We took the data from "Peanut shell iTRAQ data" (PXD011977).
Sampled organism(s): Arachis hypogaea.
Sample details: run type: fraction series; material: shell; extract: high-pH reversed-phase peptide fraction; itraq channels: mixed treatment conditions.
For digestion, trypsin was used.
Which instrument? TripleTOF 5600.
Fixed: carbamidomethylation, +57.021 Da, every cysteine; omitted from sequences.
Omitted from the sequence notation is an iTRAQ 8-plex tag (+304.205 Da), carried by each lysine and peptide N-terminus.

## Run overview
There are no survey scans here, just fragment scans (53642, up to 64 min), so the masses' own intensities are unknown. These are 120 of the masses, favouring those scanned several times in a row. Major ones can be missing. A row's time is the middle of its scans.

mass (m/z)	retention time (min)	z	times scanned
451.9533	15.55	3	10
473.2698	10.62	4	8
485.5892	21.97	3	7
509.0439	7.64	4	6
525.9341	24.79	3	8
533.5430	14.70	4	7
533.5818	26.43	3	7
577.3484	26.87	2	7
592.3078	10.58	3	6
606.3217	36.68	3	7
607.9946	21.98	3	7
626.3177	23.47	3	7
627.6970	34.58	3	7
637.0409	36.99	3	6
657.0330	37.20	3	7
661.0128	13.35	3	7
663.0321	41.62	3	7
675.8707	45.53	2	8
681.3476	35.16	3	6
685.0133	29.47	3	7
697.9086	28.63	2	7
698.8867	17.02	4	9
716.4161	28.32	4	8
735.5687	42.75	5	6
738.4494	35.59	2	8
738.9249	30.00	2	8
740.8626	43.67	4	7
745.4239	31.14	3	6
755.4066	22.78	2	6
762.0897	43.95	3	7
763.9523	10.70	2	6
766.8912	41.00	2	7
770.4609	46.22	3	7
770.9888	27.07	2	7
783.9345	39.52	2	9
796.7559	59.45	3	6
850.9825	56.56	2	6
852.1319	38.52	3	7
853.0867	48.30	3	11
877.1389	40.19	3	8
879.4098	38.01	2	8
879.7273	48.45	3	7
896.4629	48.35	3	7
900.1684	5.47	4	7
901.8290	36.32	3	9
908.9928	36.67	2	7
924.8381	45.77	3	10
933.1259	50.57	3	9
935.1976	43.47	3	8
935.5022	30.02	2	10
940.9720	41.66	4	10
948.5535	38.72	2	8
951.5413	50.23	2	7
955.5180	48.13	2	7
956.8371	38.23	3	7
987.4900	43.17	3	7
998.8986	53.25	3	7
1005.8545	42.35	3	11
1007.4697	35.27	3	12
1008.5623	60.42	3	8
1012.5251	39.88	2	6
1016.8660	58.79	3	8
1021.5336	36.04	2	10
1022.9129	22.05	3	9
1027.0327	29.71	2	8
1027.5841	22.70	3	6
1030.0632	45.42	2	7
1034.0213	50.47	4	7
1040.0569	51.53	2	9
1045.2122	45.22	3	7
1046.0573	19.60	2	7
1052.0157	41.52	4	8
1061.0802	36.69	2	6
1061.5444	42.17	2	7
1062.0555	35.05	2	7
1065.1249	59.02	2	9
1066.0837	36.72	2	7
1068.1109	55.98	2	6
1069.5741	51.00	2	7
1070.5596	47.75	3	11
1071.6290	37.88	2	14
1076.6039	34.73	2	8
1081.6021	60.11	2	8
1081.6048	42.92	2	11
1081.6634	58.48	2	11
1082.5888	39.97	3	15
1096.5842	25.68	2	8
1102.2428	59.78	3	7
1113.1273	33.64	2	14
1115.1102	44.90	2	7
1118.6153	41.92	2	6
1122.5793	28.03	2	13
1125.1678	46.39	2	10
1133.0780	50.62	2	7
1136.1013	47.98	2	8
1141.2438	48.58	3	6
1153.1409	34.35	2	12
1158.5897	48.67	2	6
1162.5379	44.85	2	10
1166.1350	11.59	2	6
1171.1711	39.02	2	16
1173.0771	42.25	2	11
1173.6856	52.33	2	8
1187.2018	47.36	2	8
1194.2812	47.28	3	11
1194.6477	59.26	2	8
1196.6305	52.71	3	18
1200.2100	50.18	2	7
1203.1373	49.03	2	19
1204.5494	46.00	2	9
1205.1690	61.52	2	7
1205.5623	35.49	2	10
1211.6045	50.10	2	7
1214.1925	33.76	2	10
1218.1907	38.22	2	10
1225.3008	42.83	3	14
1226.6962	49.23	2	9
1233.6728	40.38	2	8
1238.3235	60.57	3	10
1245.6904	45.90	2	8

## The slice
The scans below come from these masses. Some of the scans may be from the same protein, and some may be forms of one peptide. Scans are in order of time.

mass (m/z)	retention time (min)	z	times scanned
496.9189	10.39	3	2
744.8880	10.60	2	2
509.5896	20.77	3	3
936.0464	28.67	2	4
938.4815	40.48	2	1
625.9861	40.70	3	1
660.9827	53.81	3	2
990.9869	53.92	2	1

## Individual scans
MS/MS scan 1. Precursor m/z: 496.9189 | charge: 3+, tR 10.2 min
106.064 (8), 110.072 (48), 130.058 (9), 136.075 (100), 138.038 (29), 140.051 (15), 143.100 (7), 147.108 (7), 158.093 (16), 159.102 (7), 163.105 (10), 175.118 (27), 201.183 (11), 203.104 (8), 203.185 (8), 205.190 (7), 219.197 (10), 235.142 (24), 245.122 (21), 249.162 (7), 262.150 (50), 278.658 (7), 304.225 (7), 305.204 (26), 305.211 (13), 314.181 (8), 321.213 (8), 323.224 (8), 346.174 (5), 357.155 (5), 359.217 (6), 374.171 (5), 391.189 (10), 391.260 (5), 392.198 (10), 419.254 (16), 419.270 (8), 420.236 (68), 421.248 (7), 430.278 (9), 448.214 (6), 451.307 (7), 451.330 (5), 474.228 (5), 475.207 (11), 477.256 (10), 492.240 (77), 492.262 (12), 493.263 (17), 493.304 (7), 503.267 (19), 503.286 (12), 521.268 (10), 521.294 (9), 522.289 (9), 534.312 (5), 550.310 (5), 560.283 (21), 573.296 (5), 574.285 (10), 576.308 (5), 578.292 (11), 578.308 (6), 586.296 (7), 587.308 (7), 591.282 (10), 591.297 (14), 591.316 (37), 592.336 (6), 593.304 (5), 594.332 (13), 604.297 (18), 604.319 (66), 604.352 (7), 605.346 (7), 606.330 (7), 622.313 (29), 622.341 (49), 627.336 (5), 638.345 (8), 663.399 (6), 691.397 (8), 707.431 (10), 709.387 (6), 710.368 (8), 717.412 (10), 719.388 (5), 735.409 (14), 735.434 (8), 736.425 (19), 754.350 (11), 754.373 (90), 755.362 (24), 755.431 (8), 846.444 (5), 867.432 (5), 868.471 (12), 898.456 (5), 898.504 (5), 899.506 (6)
Ions assigned: y1 at 175.118 | y2 at 262.150 | y3 at 391.189 | y4 at 492.240 | y5 at 591.316 | y6 at 754.373 | b1 at 420.236 | b2 at 521.294 | b3 at 622.341 | b4 at 735.409 | y1-NH3 at 158.093 | y2-NH3 at 245.122 | y3-NH3 at 374.171 | y4-H2O at 474.228 | y4-NH3 at 475.207 | y5-H2O at 573.296 | y5-NH3 at 574.285 | b2-H2O at 503.286 | b3-H2O at 604.319 | b4-H2O at 717.412 | a3 at 594.332 | immonium Y at 136.075 | whole tag at 305.211
Plausible peptides:
* DTTIYVTESR (confident)

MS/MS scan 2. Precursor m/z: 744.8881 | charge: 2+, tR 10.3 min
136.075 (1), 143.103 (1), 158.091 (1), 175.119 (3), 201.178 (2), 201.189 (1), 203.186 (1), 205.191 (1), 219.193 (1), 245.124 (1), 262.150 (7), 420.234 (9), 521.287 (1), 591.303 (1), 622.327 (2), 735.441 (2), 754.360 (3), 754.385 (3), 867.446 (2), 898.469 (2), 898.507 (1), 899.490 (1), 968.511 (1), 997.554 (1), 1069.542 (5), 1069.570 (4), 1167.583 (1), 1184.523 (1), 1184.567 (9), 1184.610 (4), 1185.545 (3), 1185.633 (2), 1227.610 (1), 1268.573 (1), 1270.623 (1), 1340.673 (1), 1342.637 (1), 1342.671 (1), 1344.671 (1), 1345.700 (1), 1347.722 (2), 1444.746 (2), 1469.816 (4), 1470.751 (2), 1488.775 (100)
The same neutral mass as scan 1, in a different charge state and at about the same time. Recurring here: scan 1's b1, b2, b3, y1, y2, y5 and y6.
Ions assigned: y1 at 175.119 | y2 at 262.150 | y5 at 591.303 | y6 at 754.385 | y7 at 867.446 | y8 at 968.511 | y9 at 1069.542 | b1 at 420.234 | b2 at 521.287 | b3 at 622.327 | b5 at 898.469 | b6 at 997.554 | b8 at 1227.610 | y1-NH3 at 158.091 | y2-NH3 at 245.124 | parent at 1488.775 | immonium Y at 136.075
Plausible peptides:
* DTTIYVTESR (confident)

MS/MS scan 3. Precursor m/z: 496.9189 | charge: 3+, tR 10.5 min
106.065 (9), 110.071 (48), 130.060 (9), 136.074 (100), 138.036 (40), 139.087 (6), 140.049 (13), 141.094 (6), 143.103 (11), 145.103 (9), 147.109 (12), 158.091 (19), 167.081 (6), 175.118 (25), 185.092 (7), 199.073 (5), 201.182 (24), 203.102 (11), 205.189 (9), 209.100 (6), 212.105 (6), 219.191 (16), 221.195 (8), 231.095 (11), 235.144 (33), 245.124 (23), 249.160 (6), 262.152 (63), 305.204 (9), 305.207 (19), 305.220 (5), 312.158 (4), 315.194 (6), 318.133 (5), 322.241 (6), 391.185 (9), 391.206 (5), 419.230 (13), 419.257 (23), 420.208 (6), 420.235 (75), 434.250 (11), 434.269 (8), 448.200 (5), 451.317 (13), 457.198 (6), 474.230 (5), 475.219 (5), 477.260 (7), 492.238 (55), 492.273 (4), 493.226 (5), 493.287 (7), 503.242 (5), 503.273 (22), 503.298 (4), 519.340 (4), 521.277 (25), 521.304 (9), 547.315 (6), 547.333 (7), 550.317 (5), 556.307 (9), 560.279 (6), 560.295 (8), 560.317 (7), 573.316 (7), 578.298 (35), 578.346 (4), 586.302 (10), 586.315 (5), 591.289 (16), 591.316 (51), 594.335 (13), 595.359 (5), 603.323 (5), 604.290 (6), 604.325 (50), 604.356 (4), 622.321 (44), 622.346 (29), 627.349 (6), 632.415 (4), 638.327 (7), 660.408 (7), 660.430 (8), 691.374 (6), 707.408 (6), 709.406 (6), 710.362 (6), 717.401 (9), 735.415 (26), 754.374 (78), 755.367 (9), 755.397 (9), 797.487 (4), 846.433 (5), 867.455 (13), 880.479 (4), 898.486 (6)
The same precursor as scan 1 and at about the same time. The peaks in common include that scan's b1, b3, b4, y1, y2, y4, y5 and y6.
Ions assigned: y1 at 175.118 | y2 at 262.152 | y4 at 492.238 | y5 at 591.316 | y6 at 754.374 | y7 at 867.455 | b1 at 420.235 | b2 at 521.277 | b3 at 622.346 | b4 at 735.415 | b5 at 898.486 | y1-NH3 at 158.091 | y2-NH3 at 245.124 | y4-H2O at 474.230 | y4-NH3 at 475.219 | b2-H2O at 503.273 | b3-H2O at 604.325 | b4-H2O at 717.401 | b5-H2O at 880.479 | a2 at 493.287 | a3 at 594.335 | int(TT-H2O) at 185.092 | int(TT) at 203.102 | int(TE) at 231.095 | int(YVTE) at 493.226 | immonium Y at 136.074
Plausible peptides:
* DTTIYVTESR (confident)

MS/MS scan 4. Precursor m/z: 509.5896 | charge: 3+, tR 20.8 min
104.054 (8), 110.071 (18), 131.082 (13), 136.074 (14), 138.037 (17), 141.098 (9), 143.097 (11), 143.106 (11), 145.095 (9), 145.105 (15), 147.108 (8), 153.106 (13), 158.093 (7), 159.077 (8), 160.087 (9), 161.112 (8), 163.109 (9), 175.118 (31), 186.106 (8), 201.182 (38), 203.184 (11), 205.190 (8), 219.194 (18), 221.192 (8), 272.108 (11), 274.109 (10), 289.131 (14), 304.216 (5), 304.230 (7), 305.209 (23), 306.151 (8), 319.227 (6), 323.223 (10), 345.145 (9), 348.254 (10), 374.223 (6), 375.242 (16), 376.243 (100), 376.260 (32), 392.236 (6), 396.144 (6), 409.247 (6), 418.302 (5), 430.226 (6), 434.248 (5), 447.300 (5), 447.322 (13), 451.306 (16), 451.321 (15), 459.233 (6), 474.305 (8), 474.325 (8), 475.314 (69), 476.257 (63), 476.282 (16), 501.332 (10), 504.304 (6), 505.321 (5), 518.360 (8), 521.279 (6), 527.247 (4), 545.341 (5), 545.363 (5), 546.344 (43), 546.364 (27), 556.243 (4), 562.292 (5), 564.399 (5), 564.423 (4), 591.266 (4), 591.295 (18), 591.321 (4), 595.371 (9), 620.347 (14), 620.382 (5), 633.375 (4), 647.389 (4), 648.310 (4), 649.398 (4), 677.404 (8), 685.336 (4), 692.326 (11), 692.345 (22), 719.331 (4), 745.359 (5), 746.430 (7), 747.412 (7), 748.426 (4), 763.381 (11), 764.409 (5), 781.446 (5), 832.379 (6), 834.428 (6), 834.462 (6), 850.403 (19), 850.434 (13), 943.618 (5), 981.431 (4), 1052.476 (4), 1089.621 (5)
Ions assigned: y1 at 175.118 | y4 at 476.257 | y5 at 591.295 | y6 at 692.345 | y7 at 763.381 | y8 at 850.403 | y9 at 981.431 | y10 at 1052.476 | b1 at 376.243 | b2 at 475.314 | b3 at 546.364 | b4 at 677.404 | b5 at 764.409 | y1-NH3 at 158.093 | y2-NH3 at 289.131 | y4-NH3 at 459.233 | y7-H2O at 745.359 | y8-H2O at 832.379 | b5-H2O at 746.430 | a1 at 348.254 | a2 at 447.322 | a3 at 518.360 | a4 at 649.398 | immonium M at 104.054 | whole tag at 305.209
Plausible peptides:
* AVAMSATDGLMR (confident)

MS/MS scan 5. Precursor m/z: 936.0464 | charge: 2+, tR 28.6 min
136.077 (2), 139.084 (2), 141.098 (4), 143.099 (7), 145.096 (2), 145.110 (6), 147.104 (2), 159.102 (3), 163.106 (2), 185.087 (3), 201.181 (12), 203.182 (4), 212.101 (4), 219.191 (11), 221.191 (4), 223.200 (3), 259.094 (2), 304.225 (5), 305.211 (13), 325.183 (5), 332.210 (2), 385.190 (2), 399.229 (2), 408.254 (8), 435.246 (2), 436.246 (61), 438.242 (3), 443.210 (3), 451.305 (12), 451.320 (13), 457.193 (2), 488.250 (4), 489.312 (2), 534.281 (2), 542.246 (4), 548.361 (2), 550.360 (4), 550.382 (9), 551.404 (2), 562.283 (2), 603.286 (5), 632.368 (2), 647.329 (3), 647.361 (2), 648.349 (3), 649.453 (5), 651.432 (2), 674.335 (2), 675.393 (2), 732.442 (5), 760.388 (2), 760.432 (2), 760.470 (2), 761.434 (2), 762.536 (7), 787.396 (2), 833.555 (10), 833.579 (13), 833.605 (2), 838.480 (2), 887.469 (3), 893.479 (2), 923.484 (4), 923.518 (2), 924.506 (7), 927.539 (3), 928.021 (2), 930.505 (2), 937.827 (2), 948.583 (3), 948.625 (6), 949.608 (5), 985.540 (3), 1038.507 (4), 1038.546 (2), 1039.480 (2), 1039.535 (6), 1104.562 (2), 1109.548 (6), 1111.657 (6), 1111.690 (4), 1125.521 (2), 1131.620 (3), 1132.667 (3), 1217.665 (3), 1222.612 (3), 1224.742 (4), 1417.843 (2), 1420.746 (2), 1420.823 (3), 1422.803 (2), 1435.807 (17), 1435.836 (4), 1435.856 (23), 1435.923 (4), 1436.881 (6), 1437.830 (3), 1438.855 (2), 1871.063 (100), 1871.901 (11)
Ions assigned: y1 at 451.320 | y2 at 550.382 | y3 at 649.453 | y4 at 762.536 | y5 at 833.579 | y6 at 948.583 | y7 at 1111.657 | y8 at 1224.742 | y10 at 1435.856 | b1 at 436.246 | b3 at 647.361 | b4 at 760.432 | b5 at 923.484 | b6 at 1038.507 | b7 at 1109.548 | b10 at 1420.746 | a1 at 408.254 | parent-NH3²⁺ at 927.539 | int(PNI) at 325.183 | int(PNIY) at 488.250 | immonium Y at 136.077 | whole tag at 305.211
Plausible peptides:
* MPNIYN(+0.98)ALVVK (confident)

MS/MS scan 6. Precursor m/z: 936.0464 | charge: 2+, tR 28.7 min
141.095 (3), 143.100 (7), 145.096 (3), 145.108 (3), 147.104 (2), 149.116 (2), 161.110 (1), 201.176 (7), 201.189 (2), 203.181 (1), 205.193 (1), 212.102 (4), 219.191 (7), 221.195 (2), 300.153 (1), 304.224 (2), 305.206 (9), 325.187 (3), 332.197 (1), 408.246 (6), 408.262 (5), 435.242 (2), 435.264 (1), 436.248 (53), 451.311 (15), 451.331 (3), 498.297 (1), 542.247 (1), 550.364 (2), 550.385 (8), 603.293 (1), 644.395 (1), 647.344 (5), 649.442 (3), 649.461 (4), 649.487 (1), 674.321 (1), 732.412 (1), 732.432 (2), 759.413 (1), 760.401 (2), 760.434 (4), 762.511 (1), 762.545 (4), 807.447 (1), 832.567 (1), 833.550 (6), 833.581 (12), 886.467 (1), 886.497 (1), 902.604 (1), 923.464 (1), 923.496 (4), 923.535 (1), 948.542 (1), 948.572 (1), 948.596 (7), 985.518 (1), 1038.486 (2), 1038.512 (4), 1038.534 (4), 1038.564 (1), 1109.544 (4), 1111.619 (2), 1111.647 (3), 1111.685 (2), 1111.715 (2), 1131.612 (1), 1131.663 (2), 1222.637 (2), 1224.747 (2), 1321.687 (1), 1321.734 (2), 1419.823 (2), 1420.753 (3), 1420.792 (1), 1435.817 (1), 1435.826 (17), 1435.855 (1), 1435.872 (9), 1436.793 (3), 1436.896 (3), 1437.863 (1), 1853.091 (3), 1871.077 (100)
The same precursor as scan 5 and at about the same time. Recurring here: scan 5's y1, y2, y3, y4, y5, y6, y8 and y10.
Ions assigned: y1 at 451.311 | y2 at 550.385 | y3 at 649.461 | y4 at 762.545 | y5 at 833.581 | y6 at 948.596 | y7 at 1111.685 | y8 at 1224.747 | y10 at 1435.855 | b1 at 436.248 | b3 at 647.344 | b4 at 760.434 | b5 at 923.496 | b6 at 1038.534 | b7 at 1109.544 | b8 at 1222.637 | b9 at 1321.734 | b10 at 1420.792 | a1 at 408.262 | int(N(+0.98)AL) at 300.153 | int(PNI) at 325.187
Plausible peptides:
* MPNIYN(+0.98)ALVVK (confident)

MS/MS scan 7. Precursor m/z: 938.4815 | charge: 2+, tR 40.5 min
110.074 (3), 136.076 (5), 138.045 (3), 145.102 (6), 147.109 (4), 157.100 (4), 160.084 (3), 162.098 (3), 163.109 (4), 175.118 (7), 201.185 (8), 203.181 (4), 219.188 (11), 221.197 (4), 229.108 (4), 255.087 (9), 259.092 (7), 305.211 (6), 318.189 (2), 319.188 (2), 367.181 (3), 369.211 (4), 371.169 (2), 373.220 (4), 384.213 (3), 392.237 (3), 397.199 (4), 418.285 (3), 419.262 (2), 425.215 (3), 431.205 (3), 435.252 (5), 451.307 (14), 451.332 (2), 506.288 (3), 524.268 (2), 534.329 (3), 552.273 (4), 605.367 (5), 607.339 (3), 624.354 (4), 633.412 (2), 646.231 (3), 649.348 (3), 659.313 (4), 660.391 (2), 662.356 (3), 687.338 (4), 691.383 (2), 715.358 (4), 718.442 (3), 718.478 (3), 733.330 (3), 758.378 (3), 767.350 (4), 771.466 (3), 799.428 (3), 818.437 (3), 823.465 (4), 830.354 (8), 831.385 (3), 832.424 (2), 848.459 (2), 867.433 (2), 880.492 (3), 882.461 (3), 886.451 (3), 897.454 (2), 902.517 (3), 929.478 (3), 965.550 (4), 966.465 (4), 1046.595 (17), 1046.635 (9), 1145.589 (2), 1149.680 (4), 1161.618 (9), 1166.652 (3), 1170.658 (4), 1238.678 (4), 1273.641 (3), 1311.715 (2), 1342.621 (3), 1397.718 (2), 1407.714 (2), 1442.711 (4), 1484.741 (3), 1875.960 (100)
Ions assigned: y1 at 175.118 | y4 at 534.329 | y5 at 605.367 | y9 at 1046.595 | y10 at 1161.618 | b1 at 392.237 | b2 at 552.273 | b4 at 830.354 | b9 at 1342.621 | a3 at 687.338 | parent-H2O²⁺ at 929.478 | immonium Y at 136.076 | whole tag at 305.211
Plausible peptides:
* SCYN(+0.98)AQEIAVFLR (leaning)

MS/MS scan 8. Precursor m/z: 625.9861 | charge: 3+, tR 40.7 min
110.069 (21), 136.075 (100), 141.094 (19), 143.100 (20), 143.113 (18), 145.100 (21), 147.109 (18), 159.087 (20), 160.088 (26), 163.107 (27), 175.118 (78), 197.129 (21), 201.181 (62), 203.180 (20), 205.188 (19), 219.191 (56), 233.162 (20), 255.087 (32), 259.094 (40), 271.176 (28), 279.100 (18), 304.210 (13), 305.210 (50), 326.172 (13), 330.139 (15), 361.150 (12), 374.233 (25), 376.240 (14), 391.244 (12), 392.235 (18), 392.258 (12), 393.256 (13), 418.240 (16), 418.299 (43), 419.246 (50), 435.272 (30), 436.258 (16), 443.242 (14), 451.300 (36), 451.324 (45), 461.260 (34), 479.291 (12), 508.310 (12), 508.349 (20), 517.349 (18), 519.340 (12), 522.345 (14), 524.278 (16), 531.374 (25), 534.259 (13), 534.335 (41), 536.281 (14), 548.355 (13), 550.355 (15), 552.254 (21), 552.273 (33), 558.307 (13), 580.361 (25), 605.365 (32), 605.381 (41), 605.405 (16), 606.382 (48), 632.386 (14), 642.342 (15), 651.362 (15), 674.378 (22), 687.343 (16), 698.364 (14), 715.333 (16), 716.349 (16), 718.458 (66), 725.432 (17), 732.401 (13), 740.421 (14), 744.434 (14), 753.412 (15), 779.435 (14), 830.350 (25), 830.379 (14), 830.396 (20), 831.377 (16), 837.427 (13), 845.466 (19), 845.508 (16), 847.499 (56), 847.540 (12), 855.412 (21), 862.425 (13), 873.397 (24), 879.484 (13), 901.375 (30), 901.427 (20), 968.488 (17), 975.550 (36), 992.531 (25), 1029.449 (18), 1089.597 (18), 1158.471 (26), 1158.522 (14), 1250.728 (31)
Ions assigned: y1 at 175.118 | y3 at 435.272 | y4 at 534.335 | y5 at 605.381 | y6 at 718.458 | y7 at 847.499 | y8 at 975.550 | b2 at 552.273 | b3 at 715.333 | b4 at 830.379 | b6 at 1029.449 | b7 at 1158.522 | y2-NH3 at 271.176 | y3-NH3 at 418.240 | b2-H2O at 534.259 | a2 at 524.278 | a3 at 687.343 | immonium Y at 136.075 | whole tag at 305.210
Plausible peptides:
* SCYN(+0.98)AQEIAVFLR (fairly confident)

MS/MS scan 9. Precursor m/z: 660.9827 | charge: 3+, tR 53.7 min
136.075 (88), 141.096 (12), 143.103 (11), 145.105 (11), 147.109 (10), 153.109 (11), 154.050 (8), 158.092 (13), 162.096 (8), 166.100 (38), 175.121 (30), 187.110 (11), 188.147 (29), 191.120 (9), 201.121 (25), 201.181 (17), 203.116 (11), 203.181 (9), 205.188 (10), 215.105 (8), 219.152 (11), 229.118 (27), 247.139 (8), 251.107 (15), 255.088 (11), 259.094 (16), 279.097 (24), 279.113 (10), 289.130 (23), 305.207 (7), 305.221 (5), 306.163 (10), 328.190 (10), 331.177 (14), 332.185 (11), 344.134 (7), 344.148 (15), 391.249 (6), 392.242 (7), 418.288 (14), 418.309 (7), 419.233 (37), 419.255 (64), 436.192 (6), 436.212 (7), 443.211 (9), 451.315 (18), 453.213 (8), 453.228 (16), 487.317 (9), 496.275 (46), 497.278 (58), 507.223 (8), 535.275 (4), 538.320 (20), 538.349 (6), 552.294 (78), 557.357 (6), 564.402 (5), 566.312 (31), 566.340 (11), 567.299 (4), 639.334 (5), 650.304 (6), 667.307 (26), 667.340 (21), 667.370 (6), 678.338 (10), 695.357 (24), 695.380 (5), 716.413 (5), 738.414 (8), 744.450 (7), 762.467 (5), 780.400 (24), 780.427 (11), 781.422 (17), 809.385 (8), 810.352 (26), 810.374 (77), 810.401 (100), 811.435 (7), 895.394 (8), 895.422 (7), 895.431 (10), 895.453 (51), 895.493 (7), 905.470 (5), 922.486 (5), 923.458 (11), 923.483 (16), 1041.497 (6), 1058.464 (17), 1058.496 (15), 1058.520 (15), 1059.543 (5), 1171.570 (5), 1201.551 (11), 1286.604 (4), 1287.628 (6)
Ions assigned: y1 at 175.121 | y2 at 306.163 | y3 at 453.228 | y4 at 552.294 | y6 at 780.400 | y7 at 895.431 | y8 at 1058.496 | y9 at 1171.570 | y10 at 1286.604 | b1 at 419.255 | b3 at 695.357 | b4 at 810.401 | b5 at 923.483 | b7 at 1201.551 | y1-NH3 at 158.092 | y2-NH3 at 289.130 | y4-NH3 at 535.275 | y5-NH3 at 650.304 | b3-NH3 at 678.338 | b5-H2O at 905.470 | a2 at 538.320 | a3 at 667.370 | int(DLDV) at 443.211 | immonium Y at 136.075
Plausible peptides:
* NFEDIYDLDVFMR (confident)

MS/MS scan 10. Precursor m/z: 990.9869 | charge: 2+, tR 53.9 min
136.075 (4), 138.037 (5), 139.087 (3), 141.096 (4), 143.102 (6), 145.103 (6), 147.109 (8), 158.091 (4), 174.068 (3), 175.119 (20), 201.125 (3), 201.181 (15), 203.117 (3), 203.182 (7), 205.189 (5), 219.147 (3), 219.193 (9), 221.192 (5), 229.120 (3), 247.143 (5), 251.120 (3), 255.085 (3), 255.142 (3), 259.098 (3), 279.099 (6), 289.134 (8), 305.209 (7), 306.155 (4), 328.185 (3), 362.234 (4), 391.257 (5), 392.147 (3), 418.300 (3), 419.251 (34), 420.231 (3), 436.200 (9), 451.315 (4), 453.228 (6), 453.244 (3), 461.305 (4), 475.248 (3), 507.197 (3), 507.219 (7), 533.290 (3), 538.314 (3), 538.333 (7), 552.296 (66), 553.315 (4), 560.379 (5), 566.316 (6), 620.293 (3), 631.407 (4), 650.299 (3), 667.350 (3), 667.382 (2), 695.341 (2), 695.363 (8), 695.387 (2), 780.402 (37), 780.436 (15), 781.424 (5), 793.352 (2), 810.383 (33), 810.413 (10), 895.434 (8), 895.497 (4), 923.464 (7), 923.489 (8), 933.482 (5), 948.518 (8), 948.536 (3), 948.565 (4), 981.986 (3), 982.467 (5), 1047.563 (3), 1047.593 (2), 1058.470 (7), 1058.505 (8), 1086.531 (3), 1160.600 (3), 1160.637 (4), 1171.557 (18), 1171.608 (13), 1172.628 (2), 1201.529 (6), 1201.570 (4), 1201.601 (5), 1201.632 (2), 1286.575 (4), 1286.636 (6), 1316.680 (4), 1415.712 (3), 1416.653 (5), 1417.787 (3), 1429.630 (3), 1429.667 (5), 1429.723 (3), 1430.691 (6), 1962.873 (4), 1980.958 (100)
The same neutral mass as scan 9, in a different charge state and at about the same time. The peaks in common include that scan's y1, y2, y3, y4, y6, y7, y8 and y9.
Ions assigned: y1 at 175.119 | y2 at 306.155 | y3 at 453.228 | y4 at 552.296 | y6 at 780.402 | y7 at 895.434 | y8 at 1058.505 | y9 at 1171.557 | b1 at 419.251 | b2 at 566.316 | b3 at 695.363 | b4 at 810.383 | b5 at 923.489 | b6 at 1086.531 | b7 at 1201.570 | b9 at 1429.667 | y1-NH3 at 158.091 | y2-NH3 at 289.134 | y3-NH3 at 436.200 | y5-NH3 at 650.299 | b4-NH3 at 793.352 | a1 at 391.257 | a2 at 538.333 | a3 at 667.382 | parent-H2O²⁺ at 981.986 | parent-NH3²⁺ at 982.467 | parent at 1980.958 | int(LDV) at 328.185 | immonium Y at 136.075 | whole tag at 305.209
Plausible peptides:
* NFEDIYDLDVFMR (confident)

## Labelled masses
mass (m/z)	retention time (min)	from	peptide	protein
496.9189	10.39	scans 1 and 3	DTTIYVTESR	O-fucosyltransferase family protein (A0A444XBP1)
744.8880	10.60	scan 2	DTTIYVTESR	O-fucosyltransferase family protein (A0A444XBP1)
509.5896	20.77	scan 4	AVAMSATDGLMR	atpB
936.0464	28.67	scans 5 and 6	MPNIYN(+0.98)ALVVK	atpB
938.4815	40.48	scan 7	SCYN(+0.98)AQEIAVFLR (uncertain)	O-fucosyltransferase family protein (A0A444XBP1), if the peptide is right
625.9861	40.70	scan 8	SCYN(+0.98)AQEIAVFLR	O-fucosyltransferase family protein (A0A444XBP1)
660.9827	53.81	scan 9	NFEDIYDLDVFMR	O-fucosyltransferase family protein (A0A444XBP1)
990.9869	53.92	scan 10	NFEDIYDLDVFMR	O-fucosyltransferase family protein (A0A444XBP1)

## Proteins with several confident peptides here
- Scans 1, 2, 3, 8, 9 and 10: 3 peptides of O-fucosyltransferase family protein (Ahy_B09g094593, A0A444XBP1). These scans cover residues 133-145, 278-290 and 297-306 of its 442 residues. Scan 7 may belong here too.
- Scans 4, 5 and 6: 2 peptides of ATP synthase subunit beta, chloroplastic (atpB, A0A191UJ49). These scans cover residues 40-50 and 76-87 of its 498 residues.